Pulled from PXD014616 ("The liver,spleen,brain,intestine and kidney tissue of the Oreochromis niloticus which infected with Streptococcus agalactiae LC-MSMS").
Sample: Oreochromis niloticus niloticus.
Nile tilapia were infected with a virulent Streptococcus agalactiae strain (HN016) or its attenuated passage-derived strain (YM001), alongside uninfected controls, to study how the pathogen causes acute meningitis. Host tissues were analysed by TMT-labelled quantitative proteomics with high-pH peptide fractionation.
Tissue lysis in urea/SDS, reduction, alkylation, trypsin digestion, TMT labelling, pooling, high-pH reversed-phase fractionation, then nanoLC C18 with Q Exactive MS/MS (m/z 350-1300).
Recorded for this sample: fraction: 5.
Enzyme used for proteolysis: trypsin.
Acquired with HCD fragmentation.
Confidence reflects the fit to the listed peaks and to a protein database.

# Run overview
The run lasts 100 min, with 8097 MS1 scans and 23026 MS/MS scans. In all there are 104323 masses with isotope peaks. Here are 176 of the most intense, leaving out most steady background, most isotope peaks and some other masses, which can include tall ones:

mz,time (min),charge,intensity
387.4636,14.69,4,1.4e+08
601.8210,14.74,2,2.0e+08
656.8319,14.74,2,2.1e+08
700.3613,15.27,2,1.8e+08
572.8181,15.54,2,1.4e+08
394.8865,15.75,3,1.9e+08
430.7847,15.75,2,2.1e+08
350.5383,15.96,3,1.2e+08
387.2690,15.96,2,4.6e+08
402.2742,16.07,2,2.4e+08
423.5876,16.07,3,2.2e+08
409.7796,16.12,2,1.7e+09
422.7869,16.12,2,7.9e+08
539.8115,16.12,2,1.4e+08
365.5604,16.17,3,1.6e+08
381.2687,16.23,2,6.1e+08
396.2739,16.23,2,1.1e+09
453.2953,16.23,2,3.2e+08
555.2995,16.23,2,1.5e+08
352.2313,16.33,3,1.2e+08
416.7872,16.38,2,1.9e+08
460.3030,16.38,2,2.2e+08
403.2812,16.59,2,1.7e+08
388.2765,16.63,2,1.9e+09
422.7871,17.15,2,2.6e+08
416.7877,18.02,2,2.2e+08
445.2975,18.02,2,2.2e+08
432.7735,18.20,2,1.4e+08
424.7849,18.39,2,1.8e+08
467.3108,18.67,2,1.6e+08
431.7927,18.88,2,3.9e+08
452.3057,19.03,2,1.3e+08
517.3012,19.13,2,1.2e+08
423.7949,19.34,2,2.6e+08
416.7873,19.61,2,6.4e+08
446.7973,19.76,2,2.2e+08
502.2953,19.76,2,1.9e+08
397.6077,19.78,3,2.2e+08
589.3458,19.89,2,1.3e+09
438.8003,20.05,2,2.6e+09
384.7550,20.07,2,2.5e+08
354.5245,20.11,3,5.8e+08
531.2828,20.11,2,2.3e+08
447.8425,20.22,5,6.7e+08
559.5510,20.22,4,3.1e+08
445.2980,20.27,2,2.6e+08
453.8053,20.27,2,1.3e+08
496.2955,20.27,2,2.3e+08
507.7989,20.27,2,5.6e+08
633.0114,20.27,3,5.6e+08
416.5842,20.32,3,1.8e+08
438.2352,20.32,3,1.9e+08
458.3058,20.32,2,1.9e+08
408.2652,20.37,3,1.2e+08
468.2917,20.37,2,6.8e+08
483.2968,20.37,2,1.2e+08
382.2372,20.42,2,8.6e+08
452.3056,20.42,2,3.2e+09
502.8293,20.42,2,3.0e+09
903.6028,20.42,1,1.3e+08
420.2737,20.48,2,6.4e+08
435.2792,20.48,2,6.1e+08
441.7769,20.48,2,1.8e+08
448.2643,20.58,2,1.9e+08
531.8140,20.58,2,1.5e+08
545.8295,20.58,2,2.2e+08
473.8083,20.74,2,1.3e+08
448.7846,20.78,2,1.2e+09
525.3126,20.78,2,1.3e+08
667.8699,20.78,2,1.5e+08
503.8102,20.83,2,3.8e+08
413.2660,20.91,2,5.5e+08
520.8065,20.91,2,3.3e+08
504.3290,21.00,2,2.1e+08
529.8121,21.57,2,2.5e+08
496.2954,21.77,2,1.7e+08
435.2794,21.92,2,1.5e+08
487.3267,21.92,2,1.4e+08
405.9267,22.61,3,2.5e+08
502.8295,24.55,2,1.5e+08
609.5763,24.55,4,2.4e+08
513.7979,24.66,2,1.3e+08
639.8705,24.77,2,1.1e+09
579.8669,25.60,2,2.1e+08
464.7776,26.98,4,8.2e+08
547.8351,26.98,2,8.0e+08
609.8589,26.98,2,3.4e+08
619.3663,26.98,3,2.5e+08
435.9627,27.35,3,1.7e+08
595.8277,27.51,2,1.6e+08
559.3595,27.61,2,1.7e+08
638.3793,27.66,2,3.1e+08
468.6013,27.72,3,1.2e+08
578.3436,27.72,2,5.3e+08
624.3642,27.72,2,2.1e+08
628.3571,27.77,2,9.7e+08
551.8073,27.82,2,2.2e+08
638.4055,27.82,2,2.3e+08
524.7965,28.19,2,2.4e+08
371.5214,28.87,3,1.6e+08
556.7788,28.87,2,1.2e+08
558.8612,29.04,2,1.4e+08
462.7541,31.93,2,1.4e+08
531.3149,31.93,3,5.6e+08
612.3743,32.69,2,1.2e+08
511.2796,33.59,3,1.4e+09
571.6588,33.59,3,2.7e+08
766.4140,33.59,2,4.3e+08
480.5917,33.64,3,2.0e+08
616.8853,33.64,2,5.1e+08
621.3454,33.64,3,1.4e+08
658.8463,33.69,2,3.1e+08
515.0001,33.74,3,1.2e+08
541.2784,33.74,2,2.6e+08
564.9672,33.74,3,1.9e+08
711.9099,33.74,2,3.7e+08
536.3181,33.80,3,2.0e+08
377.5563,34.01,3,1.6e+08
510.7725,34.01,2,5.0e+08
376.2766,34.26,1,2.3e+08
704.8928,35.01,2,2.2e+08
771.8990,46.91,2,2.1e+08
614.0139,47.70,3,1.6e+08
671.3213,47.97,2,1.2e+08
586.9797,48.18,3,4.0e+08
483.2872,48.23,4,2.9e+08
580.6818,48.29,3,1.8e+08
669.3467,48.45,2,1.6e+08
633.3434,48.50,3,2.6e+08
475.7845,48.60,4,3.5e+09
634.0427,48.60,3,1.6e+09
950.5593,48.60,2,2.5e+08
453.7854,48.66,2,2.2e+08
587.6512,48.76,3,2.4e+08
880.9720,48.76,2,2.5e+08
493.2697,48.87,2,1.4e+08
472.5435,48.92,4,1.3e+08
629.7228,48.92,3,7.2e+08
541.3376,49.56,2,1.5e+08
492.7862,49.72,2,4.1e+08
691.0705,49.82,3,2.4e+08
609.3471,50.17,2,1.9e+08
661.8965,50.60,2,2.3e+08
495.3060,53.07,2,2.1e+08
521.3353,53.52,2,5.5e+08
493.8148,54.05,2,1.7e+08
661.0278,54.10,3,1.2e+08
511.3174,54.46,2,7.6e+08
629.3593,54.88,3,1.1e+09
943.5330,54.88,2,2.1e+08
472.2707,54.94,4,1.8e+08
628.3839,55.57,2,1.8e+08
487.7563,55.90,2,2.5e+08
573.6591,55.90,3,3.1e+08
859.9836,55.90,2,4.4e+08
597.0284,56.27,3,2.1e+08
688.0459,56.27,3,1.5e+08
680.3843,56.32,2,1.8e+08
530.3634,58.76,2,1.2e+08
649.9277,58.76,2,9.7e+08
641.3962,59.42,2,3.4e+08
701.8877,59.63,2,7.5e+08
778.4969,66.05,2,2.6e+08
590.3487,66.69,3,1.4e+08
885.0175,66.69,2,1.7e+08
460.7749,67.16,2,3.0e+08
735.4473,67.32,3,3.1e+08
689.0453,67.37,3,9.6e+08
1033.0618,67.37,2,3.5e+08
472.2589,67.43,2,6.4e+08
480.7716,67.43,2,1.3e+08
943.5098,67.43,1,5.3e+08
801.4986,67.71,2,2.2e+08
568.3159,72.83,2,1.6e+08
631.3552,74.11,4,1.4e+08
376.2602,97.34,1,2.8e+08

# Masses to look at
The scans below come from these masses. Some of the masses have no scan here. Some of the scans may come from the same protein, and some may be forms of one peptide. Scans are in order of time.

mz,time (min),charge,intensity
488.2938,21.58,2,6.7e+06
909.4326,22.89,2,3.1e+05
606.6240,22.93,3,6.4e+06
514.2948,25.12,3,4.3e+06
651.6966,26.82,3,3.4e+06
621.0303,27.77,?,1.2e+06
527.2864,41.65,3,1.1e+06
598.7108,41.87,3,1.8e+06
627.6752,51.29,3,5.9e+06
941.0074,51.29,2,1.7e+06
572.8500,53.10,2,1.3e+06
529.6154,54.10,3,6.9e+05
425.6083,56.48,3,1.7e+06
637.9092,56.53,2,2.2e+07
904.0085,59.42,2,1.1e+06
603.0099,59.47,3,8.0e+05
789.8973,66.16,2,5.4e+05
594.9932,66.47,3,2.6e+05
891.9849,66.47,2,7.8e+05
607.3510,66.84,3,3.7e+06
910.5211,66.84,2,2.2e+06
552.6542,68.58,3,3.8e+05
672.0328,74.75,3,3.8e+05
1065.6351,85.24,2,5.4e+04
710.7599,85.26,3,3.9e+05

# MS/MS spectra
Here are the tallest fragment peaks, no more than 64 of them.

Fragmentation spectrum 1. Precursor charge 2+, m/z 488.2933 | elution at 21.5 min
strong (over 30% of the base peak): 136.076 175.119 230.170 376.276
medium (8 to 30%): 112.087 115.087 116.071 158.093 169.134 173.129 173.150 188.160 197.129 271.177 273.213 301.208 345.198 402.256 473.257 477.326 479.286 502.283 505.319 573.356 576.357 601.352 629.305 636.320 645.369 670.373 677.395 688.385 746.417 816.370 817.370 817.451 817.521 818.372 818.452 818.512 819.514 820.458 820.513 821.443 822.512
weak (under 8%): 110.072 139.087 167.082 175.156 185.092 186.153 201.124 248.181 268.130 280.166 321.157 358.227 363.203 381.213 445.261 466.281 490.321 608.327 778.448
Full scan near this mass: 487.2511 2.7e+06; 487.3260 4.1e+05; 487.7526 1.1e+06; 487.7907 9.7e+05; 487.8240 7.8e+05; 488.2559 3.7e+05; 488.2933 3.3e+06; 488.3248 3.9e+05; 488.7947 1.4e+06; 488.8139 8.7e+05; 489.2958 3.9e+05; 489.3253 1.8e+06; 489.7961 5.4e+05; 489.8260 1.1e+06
Top candidate: (tmt)-ATQASLR, 35%; or (tmt)-TGNVSIR, 35%
The evidence is split between these peptides.
Fragment assignments for the first candidate: immonium R-NH3 (112.087), y1-NH3 (158.093), y1 (175.119), whole tag (230.170), y2-NH3 (271.177), a1 (273.213), b1 (301.208), b2 (402.256), precursor-H2O 2+ (479.286), a4 (573.356), b4 (601.352), b5-H2O (670.373), b5 (688.385)

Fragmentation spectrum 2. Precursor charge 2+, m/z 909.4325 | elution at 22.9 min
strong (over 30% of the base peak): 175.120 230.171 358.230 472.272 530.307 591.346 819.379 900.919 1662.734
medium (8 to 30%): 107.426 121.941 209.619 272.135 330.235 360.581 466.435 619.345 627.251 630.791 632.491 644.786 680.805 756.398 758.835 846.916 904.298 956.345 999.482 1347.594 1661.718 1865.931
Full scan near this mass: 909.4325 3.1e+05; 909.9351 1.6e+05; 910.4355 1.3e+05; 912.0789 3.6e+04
Top candidate: (tmt)-QNFHQDC(cam)EAAVNR, 99%
Protein: Ferritin (FTH1, A0A669CI66)
Fragment assignments: y1 (175.120), whole tag (230.171), y2-NH3 (272.135), a1 (330.235), b1 (358.230), b2 (472.272), y5 (530.307), a3 (591.346), b3 (619.345), b8 2+ (644.786), b4 (756.398), y7 (819.379), precursor-NH3 2+ (900.919), b6 (999.482)

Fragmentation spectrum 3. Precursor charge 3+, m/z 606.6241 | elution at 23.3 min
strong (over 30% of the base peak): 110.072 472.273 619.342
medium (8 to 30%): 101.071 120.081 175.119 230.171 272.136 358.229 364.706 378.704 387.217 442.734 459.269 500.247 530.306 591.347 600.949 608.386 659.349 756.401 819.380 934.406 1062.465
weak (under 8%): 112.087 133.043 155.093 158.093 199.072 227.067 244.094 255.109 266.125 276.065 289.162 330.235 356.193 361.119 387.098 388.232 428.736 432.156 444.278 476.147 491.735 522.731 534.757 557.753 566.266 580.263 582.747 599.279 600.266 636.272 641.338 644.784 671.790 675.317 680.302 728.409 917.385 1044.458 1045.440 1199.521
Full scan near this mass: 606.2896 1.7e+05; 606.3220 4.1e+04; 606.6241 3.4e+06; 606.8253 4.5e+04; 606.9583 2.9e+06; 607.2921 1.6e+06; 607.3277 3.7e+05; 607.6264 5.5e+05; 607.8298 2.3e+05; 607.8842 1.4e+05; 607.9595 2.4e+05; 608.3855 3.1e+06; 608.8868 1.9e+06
Same neutral mass as scan 2, at another charge and at about the same time. The peaks in common include scan 2's b1, b2, b3, b4, b8 2+, y1, y5 and y7.
Top candidate: (tmt)-QNFHQDC(cam)EAAVNR, 99%
Protein: Ferritin (FTH1, A0A669CI66)
Fragment assignments: immonium Q (101.071), immonium H (110.072), immonium R-NH3 (112.087), immonium F (120.081), immonium C(cam) (133.043), y1-NH3 (158.093), y1 (175.119), whole tag (230.171), int. QD (244.094), int. HQ (266.125), y2-NH3 (272.136), int. DC(cam) (276.065), y2 (289.162), a1 (330.235), int. AAVN (356.193), b1 (358.229), int. C(cam)EA (361.119), b4 2+ (378.704), y3 (388.232), int. C(cam)EAA (432.156), b5 2+ (442.734), a2 (444.278), y4 (459.269), b2 (472.273), int. DC(cam)EA (476.147), b6-NH3 2+ (491.735), b6 2+ (500.247), y9-H2O 2+ (522.731), y5 (530.306), b7 2+ (580.263), a3 (591.347), y10 2+ (600.266), precursor-NH3 3+ (600.949), b3 (619.342), b8-NH3 2+ (636.272), y6-H2O (641.338), b8 2+ (644.784), y6 (659.349), b9-NH3 2+ (671.790), b9 2+ (680.302), a4 (728.409), b4 (756.401), y7 (819.380), y8-NH3 (917.385), y8 (934.406), y9-H2O (1044.458), y9-NH3 (1045.440), y9 (1062.465), y10 (1199.521)

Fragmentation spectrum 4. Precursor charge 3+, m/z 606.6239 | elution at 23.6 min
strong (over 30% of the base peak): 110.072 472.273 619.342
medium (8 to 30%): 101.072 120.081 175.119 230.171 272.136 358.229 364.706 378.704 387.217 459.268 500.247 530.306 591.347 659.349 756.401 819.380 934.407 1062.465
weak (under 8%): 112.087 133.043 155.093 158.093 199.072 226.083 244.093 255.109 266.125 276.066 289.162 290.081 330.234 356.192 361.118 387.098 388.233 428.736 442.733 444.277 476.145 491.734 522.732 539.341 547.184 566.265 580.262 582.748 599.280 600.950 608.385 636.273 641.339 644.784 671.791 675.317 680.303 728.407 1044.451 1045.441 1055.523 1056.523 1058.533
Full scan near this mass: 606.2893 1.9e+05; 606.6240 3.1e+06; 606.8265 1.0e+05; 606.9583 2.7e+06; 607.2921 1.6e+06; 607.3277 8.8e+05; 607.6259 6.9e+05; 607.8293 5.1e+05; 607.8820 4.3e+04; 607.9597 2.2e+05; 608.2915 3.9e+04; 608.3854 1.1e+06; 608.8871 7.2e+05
The same neutral mass as scan 2, at another charge. Recurring here: scan 2's b1, b2, b3, b4, b8 2+, y1, y5 and y7.
Top candidate: (tmt)-QNFHQDC(cam)EAAVNR, 99%
Protein: Ferritin (FTH1, A0A669CI66)
Fragment assignments: immonium Q (101.072), immonium H (110.072), immonium R-NH3 (112.087), immonium F (120.081), immonium C(cam) (133.043), y1-NH3 (158.093), y1 (175.119), whole tag (230.171), int. QD (244.093), int. HQ (266.125), y2-NH3 (272.136), int. DC(cam) (276.066), y2 (289.162), int. C(cam)E (290.081), a1 (330.234), int. AAVN (356.192), b1 (358.229), int. C(cam)EA (361.118), b4 2+ (378.704), y3 (388.233), b5 2+ (442.733), a2 (444.277), y4 (459.268), b2 (472.273), int. DC(cam)EA (476.145), b6-NH3 2+ (491.734), b6 2+ (500.247), y9-H2O 2+ (522.732), y5 (530.306), b7 2+ (580.262), a3 (591.347), precursor-NH3 3+ (600.950), b3 (619.342), b8-NH3 2+ (636.273), y6-H2O (641.339), b8 2+ (644.784), y6 (659.349), b9-NH3 2+ (671.791), b9 2+ (680.303), a4 (728.407), b4 (756.401), y7 (819.380), y8 (934.407), y9-H2O (1044.451), y9-NH3 (1045.441), y9 (1062.465)

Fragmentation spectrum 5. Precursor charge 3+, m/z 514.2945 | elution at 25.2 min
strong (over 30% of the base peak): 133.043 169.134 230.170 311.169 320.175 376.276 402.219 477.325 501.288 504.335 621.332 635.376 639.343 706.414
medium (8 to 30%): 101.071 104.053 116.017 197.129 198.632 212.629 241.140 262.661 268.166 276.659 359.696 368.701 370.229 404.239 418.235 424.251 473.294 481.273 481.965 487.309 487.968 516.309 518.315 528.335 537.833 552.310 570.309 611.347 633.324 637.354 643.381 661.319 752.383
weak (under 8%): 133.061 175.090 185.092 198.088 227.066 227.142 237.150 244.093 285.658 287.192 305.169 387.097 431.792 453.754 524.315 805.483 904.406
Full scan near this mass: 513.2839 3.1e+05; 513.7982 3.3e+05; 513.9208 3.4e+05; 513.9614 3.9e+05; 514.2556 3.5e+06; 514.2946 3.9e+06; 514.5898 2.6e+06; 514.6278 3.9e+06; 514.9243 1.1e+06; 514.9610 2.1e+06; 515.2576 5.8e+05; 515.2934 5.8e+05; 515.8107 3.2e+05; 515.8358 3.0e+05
Top candidate: (tmt)-GHGASPVAMQK(tmt), 99%
Protein: Vinculin (VCL, A0A669ED67)
Fragment assignments: immonium Q (101.071), immonium M (104.053), int. PV-CO (169.134), int. SP (185.092), int. PV (197.129), b2 2+ (212.629), whole tag (230.170), b3 2+ (241.140), int. PVA (268.166), b4 2+ (276.659), b1 (287.192), b5-H2O 2+ (311.169), b5 2+ (320.175), b6-H2O 2+ (359.696), b6 2+ (368.701), y1 (376.276), b7 2+ (418.235), b2 (424.251), b8 2+ (453.754), b3 (481.273), y2-NH3 (487.309), y2 (504.335), a4 (524.315), b4 (552.310), a5 (611.347), b5-H2O (621.332), y3 (635.376), b5 (639.343), y4 (706.414), y5 (805.483)

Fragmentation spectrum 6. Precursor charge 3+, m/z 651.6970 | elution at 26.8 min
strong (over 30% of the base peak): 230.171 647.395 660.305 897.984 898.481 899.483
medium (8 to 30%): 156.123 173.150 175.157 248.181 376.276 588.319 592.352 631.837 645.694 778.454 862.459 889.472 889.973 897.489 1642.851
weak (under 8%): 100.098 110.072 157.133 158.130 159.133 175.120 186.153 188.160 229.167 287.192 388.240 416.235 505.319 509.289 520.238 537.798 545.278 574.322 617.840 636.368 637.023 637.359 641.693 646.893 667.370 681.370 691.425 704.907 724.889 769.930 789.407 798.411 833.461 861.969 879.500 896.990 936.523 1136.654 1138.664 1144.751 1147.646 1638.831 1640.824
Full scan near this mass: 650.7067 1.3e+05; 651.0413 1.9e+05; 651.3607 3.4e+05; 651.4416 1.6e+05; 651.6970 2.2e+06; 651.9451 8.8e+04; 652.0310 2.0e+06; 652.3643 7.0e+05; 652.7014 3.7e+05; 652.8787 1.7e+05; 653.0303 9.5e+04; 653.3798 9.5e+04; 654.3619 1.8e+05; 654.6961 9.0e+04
Top candidate: (tmt)-GEEDK(tmt)GTSVSEK(tmt), 99%
Protein: THUMP domain-containing protein 1 (THUMPD1, A0A669CFK8)
Fragment assignments: whole tag (230.171), b1 (287.192), y1 (376.276), a2 (388.240), b2 (416.235), y2 (505.319), b5 2+ (509.289), b6 2+ (537.798), b3 (545.278), b7 2+ (588.319), y3 (592.352), b8 2+ (631.837), precursor-H2O 3+ (645.694), y8 2+ (647.395), b4 (660.305), b9 2+ (681.370), y4 (691.425), y9 2+ (704.907), b10 2+ (724.889), y5 (778.454), b11 2+ (789.407), y6 (879.500), y7 (936.523)

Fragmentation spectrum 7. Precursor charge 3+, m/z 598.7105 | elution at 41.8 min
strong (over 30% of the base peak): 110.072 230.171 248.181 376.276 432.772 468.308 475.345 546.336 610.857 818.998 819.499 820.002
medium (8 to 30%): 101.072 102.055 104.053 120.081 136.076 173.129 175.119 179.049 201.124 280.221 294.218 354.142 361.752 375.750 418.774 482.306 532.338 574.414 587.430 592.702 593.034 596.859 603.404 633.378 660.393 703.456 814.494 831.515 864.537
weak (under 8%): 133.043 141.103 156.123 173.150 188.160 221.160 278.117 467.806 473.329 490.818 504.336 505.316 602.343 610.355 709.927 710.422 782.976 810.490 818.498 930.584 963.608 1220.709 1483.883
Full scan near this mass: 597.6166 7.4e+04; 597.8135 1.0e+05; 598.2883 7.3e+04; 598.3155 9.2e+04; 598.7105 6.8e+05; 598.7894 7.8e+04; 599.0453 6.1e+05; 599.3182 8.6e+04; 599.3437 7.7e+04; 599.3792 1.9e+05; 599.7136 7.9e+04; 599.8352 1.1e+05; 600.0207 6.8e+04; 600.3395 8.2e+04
Top candidate: (tmt)-K(tmt)YNVQEVVK(tmt), 99%
Protein: THUMP domain-containing protein 1 (THUMPD1, A0A669CFK8)
Fragment assignments: immonium Q (101.072), immonium E (102.055), immonium Y (136.076), whole tag (230.171), b1 2+ (294.218), b2 2+ (375.750), y1 (376.276), b3 2+ (432.772), y2 (475.345), b4 2+ (482.306), b5 2+ (546.336), y3 (574.414), b1 (587.430), precursor-H2O 3+ (592.702), precursor-NH3 3+ (593.034), b6-NH3 2+ (602.343), b6 2+ (610.857), b7 2+ (660.393), y4 (703.456), b8 2+ (709.927), b8 2+ isotope (710.422), y5-NH3 (814.494), y5 (831.515), b3 (864.537), y6 (930.584), b4 (963.608), b6 (1220.709)

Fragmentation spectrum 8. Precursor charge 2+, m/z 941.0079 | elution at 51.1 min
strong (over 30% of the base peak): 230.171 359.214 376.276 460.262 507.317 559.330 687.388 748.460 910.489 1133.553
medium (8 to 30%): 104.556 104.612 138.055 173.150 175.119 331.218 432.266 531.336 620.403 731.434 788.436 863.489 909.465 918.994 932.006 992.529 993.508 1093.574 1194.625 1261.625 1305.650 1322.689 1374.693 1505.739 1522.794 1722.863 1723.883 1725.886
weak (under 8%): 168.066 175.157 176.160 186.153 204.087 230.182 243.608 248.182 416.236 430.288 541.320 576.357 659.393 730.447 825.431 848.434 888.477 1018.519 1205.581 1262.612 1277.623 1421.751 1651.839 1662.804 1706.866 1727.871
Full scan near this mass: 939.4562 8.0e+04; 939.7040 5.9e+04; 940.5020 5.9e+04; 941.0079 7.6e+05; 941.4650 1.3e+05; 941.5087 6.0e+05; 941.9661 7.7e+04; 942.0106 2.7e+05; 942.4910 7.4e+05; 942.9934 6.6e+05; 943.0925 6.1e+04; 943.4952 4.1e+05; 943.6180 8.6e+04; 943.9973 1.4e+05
Top candidate: (tmt)-ETVQTTEDQLMK(tmt), 99%
Protein: Vinculin (VCL, A0A669ED67)
Fragment assignments: whole tag (230.171), a1 (331.218), b1 (359.214), y1 (376.276), a2 (432.266), b2 (460.262), y2 (507.317), a3 (531.336), b3-H2O (541.320), b3 (559.330), y3 (620.403), a4 (659.393), b4 (687.388), y4-H2O (730.447), y4-NH3 (731.434), y4 (748.460), b5 (788.436), y5 (863.489), precursor-H2O 2+ (932.006), y6 (992.529), b7 (1018.519), y7 (1093.574), b8 (1133.553), y8 (1194.625), y9-NH3 (1305.650), y9 (1322.689), b10 (1374.693), y10 (1421.751), b11 (1505.739), y11 (1522.794)

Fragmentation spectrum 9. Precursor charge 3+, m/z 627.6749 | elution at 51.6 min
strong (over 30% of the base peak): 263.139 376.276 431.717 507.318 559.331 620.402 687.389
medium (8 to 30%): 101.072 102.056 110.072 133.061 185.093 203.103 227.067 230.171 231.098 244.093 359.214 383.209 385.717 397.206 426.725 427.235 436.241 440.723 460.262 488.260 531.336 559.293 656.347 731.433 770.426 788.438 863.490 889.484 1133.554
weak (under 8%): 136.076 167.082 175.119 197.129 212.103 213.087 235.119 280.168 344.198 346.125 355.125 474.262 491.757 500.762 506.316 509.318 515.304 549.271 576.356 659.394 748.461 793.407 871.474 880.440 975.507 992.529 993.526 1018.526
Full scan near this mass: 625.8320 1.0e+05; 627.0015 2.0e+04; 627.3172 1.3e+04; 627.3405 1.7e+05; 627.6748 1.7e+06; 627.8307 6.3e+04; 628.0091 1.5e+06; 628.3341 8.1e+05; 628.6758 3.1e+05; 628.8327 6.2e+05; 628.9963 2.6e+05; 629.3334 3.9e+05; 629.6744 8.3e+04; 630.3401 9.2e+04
The same neutral mass as scan 8, in a different charge state. The peaks in common include scan 8's b7, b8, y1, y2, y3, y4, y5 and y6.
Top candidate: (tmt)-ETVQTTEDQLMK(tmt), 99%
Protein: Vinculin (VCL, A0A669ED67)
Fragment assignments: immonium Q (101.072), immonium E (102.056), int. TT-H2O (185.093), int. TT (203.103), int. TE-H2O (213.087), whole tag (230.171), int. TE (231.098), int. DQ (244.093), int. TED (346.125), b1 (359.214), y1 (376.276), b2 (460.262), y6-NH3 2+ (488.260), y2 (507.318), a3 (531.336), b3 (559.331), y3 (620.402), a4 (659.394), b4 (687.389), y4-NH3 (731.433), y4 (748.461), b5-H2O (770.426), b5 (788.438), y5 (863.490), b6-H2O (871.474), b6 (889.484), y6-NH3 (975.507), y6 (992.529), y6 isotope (993.526), b7 (1018.526), b8 (1133.554)

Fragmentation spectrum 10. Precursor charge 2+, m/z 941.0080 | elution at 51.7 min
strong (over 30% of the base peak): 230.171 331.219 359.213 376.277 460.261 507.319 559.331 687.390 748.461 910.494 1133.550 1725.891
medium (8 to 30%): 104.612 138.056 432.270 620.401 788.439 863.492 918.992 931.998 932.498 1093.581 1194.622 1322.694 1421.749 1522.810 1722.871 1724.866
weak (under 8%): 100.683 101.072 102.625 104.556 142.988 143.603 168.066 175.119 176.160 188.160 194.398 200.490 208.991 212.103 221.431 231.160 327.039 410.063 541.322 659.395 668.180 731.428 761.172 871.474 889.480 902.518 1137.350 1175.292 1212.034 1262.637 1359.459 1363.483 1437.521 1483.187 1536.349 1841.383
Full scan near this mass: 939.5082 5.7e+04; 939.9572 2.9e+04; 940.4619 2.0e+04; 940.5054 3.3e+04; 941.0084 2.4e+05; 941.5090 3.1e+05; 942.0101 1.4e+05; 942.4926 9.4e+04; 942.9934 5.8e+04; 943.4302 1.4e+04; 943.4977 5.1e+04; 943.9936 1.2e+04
Same precursor as scan 8. Shared peaks include scan 8's y3, y4, y5, y7, y8, y9, y10 and y11.
Top candidate: (tmt)-ETVQTTEDQLMK(tmt), 99%
Protein: Vinculin (VCL, A0A669ED67)
Fragment assignments: immonium Q (101.072), whole tag (230.171), a1 (331.219), b1 (359.213), y1 (376.277), a2 (432.270), b2 (460.261), y2 (507.319), b3-H2O (541.322), b3 (559.331), y3 (620.401), a4 (659.395), b4 (687.390), y4-NH3 (731.428), y4 (748.461), b5 (788.439), y5 (863.492), b6-H2O (871.474), b6 (889.480), precursor-H2O 2+ (931.998), precursor-NH3 2+ (932.498), y7 (1093.581), b8 (1133.550), y8 (1194.622), y9 (1322.694), y10 (1421.749), y11 (1522.810)

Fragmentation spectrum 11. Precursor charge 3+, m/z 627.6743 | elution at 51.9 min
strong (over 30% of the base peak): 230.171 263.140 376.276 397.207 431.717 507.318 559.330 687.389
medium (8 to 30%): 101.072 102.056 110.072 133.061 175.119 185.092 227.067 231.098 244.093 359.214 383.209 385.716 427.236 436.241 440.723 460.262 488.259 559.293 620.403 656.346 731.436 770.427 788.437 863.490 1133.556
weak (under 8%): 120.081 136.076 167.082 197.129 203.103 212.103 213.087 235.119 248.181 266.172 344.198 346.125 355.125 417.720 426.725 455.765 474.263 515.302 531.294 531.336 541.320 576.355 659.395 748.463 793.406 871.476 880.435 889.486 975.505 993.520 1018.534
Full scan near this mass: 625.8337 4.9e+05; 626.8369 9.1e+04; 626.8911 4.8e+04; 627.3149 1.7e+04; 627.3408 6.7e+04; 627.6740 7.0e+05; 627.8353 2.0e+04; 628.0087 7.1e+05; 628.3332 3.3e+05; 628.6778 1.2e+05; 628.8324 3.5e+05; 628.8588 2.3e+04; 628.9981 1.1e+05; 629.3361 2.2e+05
Same neutral mass as scan 8, at another charge. Shared peaks include scan 8's b5, b7, b8, y1, y2, y3, y4 and y5.
Top candidate: (tmt)-ETVQTTEDQLMK(tmt), 99%
Protein: Vinculin (VCL, A0A669ED67)
Fragment assignments: immonium Q (101.072), immonium E (102.056), int. TT-H2O (185.092), int. TT (203.103), int. TE-H2O (213.087), whole tag (230.171), int. TE (231.098), int. DQ (244.093), int. TED (346.125), b1 (359.214), y1 (376.276), b2 (460.262), y6-NH3 2+ (488.259), y2 (507.318), a3 (531.336), b3-H2O (541.320), b3 (559.330), y3 (620.403), a4 (659.395), b4 (687.389), y4-NH3 (731.436), y4 (748.463), b5-H2O (770.427), b5 (788.437), y5 (863.490), b6-H2O (871.476), b6 (889.486), y6-NH3 (975.505), b7 (1018.534), b8 (1133.556)

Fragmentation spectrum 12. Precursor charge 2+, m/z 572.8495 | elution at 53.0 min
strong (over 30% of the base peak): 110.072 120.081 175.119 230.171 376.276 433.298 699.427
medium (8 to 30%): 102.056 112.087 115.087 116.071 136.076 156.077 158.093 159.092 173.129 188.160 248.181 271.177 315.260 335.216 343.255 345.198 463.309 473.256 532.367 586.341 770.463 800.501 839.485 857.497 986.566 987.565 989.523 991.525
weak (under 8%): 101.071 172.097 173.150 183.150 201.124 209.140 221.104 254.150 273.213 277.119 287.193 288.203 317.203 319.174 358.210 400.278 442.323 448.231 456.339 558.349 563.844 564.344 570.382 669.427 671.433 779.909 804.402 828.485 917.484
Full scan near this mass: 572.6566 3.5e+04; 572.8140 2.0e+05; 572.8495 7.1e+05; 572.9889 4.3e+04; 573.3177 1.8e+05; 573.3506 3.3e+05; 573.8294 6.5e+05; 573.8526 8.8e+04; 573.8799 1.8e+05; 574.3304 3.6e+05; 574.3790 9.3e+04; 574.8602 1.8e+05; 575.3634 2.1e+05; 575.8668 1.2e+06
Top candidate: (tmt)-DQLLASIR, 99%
Protein: Leiomodin-1 (LMOD1, A0A669D7G3)
Fragment assignments: immonium Q (101.071), immonium R-NH3 (112.087), y1-NH3 (158.093), y1 (175.119), whole tag (230.171), y2-NH3 (271.177), y2 (288.203), a1 (317.203), b1 (345.198), y3-NH3 (358.210), b2 (473.256), a3 (558.349), precursor-H2O 2+ (563.844), precursor-H2O 2+ isotope (564.344), b3 (586.341), a4 (671.433), b4 (699.427), b5 (770.463), y7 (800.501), b6-H2O (839.485), b6 (857.497)

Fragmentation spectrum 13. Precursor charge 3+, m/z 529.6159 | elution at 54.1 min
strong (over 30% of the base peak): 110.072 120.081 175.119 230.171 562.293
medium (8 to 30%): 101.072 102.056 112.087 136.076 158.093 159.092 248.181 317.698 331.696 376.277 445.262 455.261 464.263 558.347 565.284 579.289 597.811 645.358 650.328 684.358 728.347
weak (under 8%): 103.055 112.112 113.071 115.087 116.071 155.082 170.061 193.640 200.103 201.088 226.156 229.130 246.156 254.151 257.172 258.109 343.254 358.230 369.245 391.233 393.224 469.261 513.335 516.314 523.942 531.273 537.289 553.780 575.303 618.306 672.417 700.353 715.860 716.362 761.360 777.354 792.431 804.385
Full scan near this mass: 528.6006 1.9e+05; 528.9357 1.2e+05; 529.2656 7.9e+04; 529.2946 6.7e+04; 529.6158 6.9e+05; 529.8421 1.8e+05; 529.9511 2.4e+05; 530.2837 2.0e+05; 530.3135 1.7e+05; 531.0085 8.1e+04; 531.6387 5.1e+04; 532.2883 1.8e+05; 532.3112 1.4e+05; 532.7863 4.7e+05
Top candidate: (tmt)-RFEFQADAFAR, 99%
Protein: CAAX prenyl protease (ZMPSTE24, I3J6J9)
Fragment assignments: immonium Q (101.072), immonium E (102.056), immonium R-NH3 (112.087), immonium F (120.081), y1-NH3 (158.093), y1 (175.119), b1 2+ (193.640), int. QA (200.103), y2-NH3 (229.130), whole tag (230.171), y2 (246.156), int. ADA (258.109), b3 2+ (331.696), y3 (393.224), y4 (464.263), b5 2+ (469.261), b2-NH3 (516.314), precursor-NH3 3+ (523.942), b7-NH3 2+ (553.780), b7 2+ (562.293), y5 (579.289), b8 2+ (597.811), b3-NH3 (645.358), y6 (650.328), y7-NH3 (761.360), b4-NH3 (792.431)

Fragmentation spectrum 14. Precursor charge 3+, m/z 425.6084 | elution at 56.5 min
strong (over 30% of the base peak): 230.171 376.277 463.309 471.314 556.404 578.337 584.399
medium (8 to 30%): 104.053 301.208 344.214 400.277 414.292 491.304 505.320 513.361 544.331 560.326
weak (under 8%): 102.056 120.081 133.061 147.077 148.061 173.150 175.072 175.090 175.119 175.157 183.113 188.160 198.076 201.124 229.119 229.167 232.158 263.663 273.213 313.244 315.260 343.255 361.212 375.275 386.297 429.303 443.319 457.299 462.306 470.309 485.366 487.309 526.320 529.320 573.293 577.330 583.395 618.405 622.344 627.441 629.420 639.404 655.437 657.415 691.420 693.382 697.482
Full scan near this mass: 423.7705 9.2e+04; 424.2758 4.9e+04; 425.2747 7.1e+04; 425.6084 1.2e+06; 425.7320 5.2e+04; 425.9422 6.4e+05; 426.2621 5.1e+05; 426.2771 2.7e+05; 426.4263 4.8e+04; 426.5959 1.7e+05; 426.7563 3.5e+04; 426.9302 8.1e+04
Top candidate: (tmt)-ALGLIDSK(tmt), 95%
Protein: Vinculin (VCL, A0A669ED67)
Fragment assignments: int. ID-CO (201.124), int. ID (229.119), whole tag (230.171), y2 2+ (232.158), a1 (273.213), b1 (301.208), y1 (376.277), a2 (386.297), b2 (414.292), a3 (443.319), y2 (463.309), b3 (471.314), a4 (556.404), y3-H2O (560.326), y3 (578.337), b4 (584.399), y4 (691.420), b5 (697.482)

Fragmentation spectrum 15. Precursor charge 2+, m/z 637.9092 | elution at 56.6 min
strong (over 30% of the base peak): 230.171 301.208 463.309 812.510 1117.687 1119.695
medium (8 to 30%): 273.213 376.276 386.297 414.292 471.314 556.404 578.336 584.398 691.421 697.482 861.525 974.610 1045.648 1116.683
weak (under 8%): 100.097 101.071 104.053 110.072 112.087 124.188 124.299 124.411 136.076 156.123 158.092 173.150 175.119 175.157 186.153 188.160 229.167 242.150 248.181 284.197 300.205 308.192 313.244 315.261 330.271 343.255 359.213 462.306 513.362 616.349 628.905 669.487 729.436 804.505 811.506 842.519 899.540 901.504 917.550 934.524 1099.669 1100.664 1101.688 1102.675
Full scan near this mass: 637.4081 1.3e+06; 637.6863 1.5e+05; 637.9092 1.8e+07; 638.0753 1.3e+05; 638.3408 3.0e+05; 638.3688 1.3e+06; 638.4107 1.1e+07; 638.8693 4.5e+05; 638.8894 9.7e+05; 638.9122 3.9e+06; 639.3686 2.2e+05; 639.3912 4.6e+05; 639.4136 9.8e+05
Same neutral mass as scan 14, at another charge and at about the same time. Shared peaks include that scan's b2, b3, b4, b5, y1, y2, y3 and y4.
Top candidate: (tmt)-ALGLIDSK(tmt), 95%
Protein: Vinculin (VCL, A0A669ED67)
Fragment assignments: whole tag (230.171), a1 (273.213), int. LGL (284.197), b1 (301.208), y1 (376.276), a2 (386.297), b2 (414.292), y2 (463.309), b3 (471.314), a4 (556.404), y3 (578.336), b4 (584.398), precursor-H2O 2+ (628.905), a5 (669.487), y4 (691.421), b5 (697.482), y5 (804.505), b6 (812.510), y6 (861.525), b7 (899.540), y7 (974.610)

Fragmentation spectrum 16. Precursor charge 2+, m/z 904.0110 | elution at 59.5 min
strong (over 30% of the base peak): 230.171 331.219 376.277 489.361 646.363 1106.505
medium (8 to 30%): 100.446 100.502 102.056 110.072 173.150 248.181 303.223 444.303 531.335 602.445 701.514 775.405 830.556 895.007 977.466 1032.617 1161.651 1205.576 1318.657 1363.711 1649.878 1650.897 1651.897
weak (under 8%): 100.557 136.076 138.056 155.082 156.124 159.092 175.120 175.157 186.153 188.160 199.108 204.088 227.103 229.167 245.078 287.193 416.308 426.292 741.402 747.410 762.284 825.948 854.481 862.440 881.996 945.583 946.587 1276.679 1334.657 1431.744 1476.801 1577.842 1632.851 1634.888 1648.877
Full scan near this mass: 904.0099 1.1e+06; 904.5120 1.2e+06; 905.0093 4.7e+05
Top candidate: (tmt)-TLSDESDEVILK(tmt), 99%
Protein: Protein VAC14 homolog (VAC14, I3KYP5)
Fragment assignments: immonium E (102.056), whole tag (230.171), int. DE (245.078), a1 (303.223), b1 (331.219), y1 (376.277), a2 (416.308), b2-H2O (426.292), b2 (444.303), y2 (489.361), b3 (531.335), y3 (602.445), b4 (646.363), y4 (701.514), a5 (747.410), b5 (775.405), y5 (830.556), b6 (862.440), precursor-H2O 2+ (895.007), y6 (945.583), y6 isotope (946.587), b7 (977.466), y7 (1032.617), b8 (1106.505), y8 (1161.651), b9 (1205.576), y9 (1276.679), b10 (1318.657), y10 (1363.711), b11 (1431.744), y11 (1476.801)

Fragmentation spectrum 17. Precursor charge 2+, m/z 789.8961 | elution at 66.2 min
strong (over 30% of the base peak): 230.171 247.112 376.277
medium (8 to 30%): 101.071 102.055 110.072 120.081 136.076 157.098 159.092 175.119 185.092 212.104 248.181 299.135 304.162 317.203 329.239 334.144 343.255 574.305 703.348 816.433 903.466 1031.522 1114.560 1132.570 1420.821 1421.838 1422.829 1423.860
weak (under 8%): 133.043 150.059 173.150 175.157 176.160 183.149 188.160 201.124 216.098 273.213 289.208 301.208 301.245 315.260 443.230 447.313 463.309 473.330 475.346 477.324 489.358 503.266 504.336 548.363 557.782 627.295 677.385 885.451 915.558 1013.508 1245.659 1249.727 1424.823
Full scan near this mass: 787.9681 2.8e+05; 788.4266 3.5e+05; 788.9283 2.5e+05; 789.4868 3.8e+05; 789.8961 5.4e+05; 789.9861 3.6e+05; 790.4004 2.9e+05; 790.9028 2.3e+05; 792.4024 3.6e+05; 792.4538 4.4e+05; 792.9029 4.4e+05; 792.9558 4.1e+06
Top candidate: (tmt)-AASDELSQTISPM, 99%
Protein: Vinculin (VCL, A0A669ED67)
Fragment assignments: immonium Q (101.071), immonium E (102.055), y1 (150.059), whole tag (230.171), y2 (247.112), a1 (273.213), b1 (301.208), y3 (334.144), b4 (574.305), b5 (703.348), b6 (816.433), b7-H2O (885.451), b7 (903.466), b8-H2O (1013.508), b8 (1031.522), b9-H2O (1114.560), b9 (1132.570), b10 (1245.659)

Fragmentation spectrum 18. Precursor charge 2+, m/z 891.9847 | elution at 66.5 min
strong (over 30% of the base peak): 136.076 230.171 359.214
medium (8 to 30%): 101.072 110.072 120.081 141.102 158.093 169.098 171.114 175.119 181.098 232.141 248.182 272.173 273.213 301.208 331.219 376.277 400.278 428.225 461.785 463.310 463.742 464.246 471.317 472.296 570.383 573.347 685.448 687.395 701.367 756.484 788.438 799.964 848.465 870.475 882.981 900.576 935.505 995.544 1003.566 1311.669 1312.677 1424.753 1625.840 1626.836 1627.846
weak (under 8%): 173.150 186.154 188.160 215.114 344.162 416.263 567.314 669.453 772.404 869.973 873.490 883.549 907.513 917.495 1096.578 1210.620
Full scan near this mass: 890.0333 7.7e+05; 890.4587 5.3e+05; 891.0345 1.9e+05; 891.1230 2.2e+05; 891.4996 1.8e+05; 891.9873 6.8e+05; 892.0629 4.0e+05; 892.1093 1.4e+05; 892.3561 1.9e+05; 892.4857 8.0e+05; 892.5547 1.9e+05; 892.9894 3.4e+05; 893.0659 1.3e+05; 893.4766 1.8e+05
Top candidate: (tmt)-ELTNTFPTYAAIGR, 99%
Protein: Endonuclease domain-containing 1 protein (LOC100699395, I3KNV8)
Fragment assignments: immonium F (120.081), immonium Y (136.076), y1-NH3 (158.093), y1 (175.119), y2-NH3 (215.114), whole tag (230.171), y2 (232.141), a1 (331.219), b1 (359.214), y4 (416.263), b2 (472.296), b3 (573.347), b4 (687.395), b5 (788.438), y8 (848.465), precursor-H2O 2+ (882.981), a6 (907.513), b6-H2O (917.495), b6 (935.505), y9 (995.544), y10 (1096.578), y11 (1210.620), y12 (1311.669), y12 isotope (1312.677), y13 (1424.753)

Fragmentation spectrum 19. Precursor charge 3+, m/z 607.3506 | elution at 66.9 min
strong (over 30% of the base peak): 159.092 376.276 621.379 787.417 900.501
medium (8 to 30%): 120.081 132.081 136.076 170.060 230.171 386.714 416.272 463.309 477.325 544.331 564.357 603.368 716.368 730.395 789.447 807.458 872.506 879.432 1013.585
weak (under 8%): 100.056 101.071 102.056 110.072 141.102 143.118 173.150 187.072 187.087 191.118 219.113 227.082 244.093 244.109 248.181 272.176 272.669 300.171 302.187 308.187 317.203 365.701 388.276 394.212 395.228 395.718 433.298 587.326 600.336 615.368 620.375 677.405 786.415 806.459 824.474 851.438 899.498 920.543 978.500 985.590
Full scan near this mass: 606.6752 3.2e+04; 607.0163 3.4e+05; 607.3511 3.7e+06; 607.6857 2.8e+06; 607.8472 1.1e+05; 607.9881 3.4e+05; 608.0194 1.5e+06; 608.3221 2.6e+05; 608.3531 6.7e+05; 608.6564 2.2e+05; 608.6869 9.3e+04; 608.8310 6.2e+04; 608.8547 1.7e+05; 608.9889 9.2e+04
Top candidate: (tmt)-SVQADGLLWGTSK(tmt), 99%
Protein: Eukaryotic translation elongation factor 1 delta b (guanine nucleotide exchange protein) (EEF1D, I3JY91)
Fragment assignments: immonium Q (101.071), immonium W (159.092), int. AD (187.072), whole tag (230.171), int. ADG (244.093), int. WG (244.109), int. LW-CO (272.176), int. LW (300.171), y4-H2O 2+ (302.187), b1 (317.203), y1 (376.276), a2 (388.276), y5-H2O 2+ (395.228), y5-NH3 2+ (395.718), b2 (416.272), y2 (463.309), b3 (544.331), y3 (564.357), y4-H2O (603.368), b4 (615.368), y4 (621.379), b5 (730.395), b6 (787.417), y5-H2O (789.447), y5 (807.458), a7 (872.506), b7 (900.501), y6 (920.543), a8 (985.590), b8 (1013.585)

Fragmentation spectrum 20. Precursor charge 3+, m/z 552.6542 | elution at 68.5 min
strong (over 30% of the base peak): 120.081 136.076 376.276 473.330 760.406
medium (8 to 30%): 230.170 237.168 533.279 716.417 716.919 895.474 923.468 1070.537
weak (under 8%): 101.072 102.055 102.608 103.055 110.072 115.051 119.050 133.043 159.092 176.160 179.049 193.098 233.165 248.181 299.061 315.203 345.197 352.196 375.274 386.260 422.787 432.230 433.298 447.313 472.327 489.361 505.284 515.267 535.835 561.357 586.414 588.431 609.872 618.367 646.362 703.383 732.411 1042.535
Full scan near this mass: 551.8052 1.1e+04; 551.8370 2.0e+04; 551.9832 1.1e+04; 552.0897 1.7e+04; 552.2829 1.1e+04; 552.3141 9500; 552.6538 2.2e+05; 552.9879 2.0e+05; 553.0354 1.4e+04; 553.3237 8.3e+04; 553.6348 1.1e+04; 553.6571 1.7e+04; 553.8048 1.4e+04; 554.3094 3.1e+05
Top candidate: (tmt)-DSTLGGYFIPK(tmt), 99%
Protein: Cytochrome P450 2J2 (LOC100701797, A0A669BN38)
Fragment assignments: int. GG (115.051), immonium F (120.081), immonium Y (136.076), whole tag (230.170), y2 2+ (237.168), b1 (345.197), y1 (376.276), b2 (432.230), y2 (473.330), a3 (505.284), b3-H2O (515.267), b3 (533.279), y3 (586.414), a4 (618.367), b4 (646.362), b5 (703.383), a6 (732.411), b6 (760.406), a7 (895.474), b7 (923.468), a8 (1042.535), b8 (1070.537)

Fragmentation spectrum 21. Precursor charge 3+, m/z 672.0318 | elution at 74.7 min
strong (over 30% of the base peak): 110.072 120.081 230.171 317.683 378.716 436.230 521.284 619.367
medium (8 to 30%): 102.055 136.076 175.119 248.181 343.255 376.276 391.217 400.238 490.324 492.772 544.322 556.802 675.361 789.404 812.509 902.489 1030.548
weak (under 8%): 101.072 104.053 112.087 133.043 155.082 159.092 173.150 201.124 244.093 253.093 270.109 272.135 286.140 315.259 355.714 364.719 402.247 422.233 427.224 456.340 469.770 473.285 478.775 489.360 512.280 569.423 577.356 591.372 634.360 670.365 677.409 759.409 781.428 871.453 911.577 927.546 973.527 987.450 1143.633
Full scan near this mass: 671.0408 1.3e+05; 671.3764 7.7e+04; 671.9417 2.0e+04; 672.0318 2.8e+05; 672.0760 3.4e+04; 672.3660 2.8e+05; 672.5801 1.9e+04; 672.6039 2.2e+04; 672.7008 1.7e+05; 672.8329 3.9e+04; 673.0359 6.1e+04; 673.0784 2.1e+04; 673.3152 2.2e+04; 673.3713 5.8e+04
Top candidate: (tmt)-LFEHDLGALNMAALNR, 99%
Protein: Zinc finger CCCH-type containing 13 (ZC3H13, I3K2R7)
Fragment assignments: immonium E (102.055), immonium M (104.053), immonium H (110.072), immonium R-NH3 (112.087), immonium F (120.081), y1 (175.119), whole tag (230.171), int. HD (253.093), y2-NH3 (272.135), int. DLG (286.140), a1 (315.259), b1 (343.255), b4 2+ (378.716), y3 (402.247), b5-H2O 2+ (427.224), b5 2+ (436.230), y4 (473.285), b2 (490.324), b6 2+ (492.772), b7-H2O 2+ (512.280), b7 2+ (521.284), y5 (544.322), b8 2+ (556.802), a3 (591.372), b3 (619.367), b10 2+ (670.365), y6 (675.361), y7 (789.404), b5 (871.453), y8 (902.489), y9 (973.527), y10 (1030.548), y11 (1143.633)

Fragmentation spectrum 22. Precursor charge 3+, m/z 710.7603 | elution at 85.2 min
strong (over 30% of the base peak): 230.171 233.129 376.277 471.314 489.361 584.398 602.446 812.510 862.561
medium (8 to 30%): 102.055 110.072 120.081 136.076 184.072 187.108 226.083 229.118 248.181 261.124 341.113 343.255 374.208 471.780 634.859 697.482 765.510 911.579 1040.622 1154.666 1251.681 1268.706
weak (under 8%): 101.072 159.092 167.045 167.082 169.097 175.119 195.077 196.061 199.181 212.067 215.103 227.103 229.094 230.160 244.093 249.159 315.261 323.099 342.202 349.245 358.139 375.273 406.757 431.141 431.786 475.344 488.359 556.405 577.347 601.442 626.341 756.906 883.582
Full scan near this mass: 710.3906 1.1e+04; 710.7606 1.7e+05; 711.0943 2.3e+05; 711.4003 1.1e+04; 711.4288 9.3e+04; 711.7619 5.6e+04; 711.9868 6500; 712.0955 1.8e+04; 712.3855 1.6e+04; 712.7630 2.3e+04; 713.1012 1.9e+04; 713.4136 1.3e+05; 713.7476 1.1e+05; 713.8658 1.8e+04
Top candidate: (tmt)-LQLLDVENNPYLIK(tmt), 99%
Protein: Protein VAC14 homolog (VAC14, I3KYP5)
Fragment assignments: immonium Q (101.072), immonium E (102.055), immonium Y (136.076), int. DV-CO (187.108), int. DV (215.103), int. EN-H2O (226.083), int. NN (229.094), int. LD (229.118), whole tag (230.171), int. PY-CO (233.129), int. EN (244.093), int. PY (261.124), a1 (315.261), int. LLD (342.202), b1 (343.255), int. ENN (358.139), int. PYL (374.208), y1 (376.277), y5 2+ (431.786), b2 (471.314), y2 (489.361), a3 (556.405), b3 (584.398), y3 (602.446), b4 (697.482), y4 (765.510), b5 (812.510), y5 (862.561), a6 (883.582), b6 (911.579), b7 (1040.622), b8 (1154.666), b9-NH3 (1251.681), b9 (1268.706)

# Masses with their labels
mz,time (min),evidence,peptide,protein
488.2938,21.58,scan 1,(tmt)-ATQASLR (only a guess),-
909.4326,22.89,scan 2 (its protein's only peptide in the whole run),(tmt)-QNFHQDC(cam)EAAVNR,FTH1 (rests on one peptide)
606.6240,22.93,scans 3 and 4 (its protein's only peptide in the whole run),(tmt)-QNFHQDC(cam)EAAVNR,FTH1 (rests on one peptide)
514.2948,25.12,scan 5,(tmt)-GHGASPVAMQK(tmt),VCL
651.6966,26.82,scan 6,(tmt)-GEEDK(tmt)GTSVSEK(tmt),THUMPD1
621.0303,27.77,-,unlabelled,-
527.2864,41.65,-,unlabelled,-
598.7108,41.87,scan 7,(tmt)-K(tmt)YNVQEVVK(tmt),THUMPD1
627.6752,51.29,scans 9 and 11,(tmt)-ETVQTTEDQLMK(tmt),VCL
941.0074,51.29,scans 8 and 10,(tmt)-ETVQTTEDQLMK(tmt),VCL
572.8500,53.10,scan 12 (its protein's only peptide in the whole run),(tmt)-DQLLASIR,LMOD1 (rests on one peptide)
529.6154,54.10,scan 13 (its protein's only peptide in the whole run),(tmt)-RFEFQADAFAR,ZMPSTE24 (rests on one peptide)
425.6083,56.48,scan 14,(tmt)-ALGLIDSK(tmt),VCL
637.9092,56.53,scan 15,(tmt)-ALGLIDSK(tmt),VCL
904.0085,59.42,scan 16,(tmt)-TLSDESDEVILK(tmt),VAC14
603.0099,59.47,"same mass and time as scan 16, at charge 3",(tmt)-TLSDESDEVILK(tmt),VAC14
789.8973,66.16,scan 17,(tmt)-AASDELSQTISPM,VCL
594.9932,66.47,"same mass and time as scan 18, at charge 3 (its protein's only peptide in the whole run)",(tmt)-ELTNTFPTYAAIGR,Endonuclease domain-containing 1 protein (I3KNV8) (rests on one peptide)
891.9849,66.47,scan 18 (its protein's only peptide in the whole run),(tmt)-ELTNTFPTYAAIGR,Endonuclease domain-containing 1 protein (I3KNV8) (rests on one peptide)
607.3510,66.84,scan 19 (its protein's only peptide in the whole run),(tmt)-SVQADGLLWGTSK(tmt),EEF1D (rests on one peptide)
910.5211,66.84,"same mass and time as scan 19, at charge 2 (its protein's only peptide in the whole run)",(tmt)-SVQADGLLWGTSK(tmt),EEF1D (rests on one peptide)
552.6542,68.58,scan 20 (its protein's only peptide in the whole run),(tmt)-DSTLGGYFIPK(tmt),Cytochrome P450 2J2 (A0A669BN38) (rests on one peptide)
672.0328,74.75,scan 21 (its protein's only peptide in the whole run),(tmt)-LFEHDLGALNMAALNR,ZC3H13 (rests on one peptide)
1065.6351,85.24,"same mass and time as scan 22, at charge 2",(tmt)-LQLLDVENNPYLIK(tmt),VAC14
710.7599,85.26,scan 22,(tmt)-LQLLDVENNPYLIK(tmt),VAC14

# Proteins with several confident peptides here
- Scans 5, 8, 9, 10, 11, 14, 15 and 17: 4 peptides of Vinculin (VCL, A0A669ED67). These scans cover residues 60-71, 269-276, 342-352 and 785-797 of its 1097 residues.
- Scans 6 and 7: 2 peptides of THUMP domain-containing protein 1 (THUMPD1, A0A669CFK8). These scans cover residues 255-263 and 299-310 of its 321 residues.
- Scans 16 and 22: 2 peptides of Protein VAC14 homolog (VAC14, I3KYP5). These scans cover residues 456-467 and 685-698 of its 790 residues.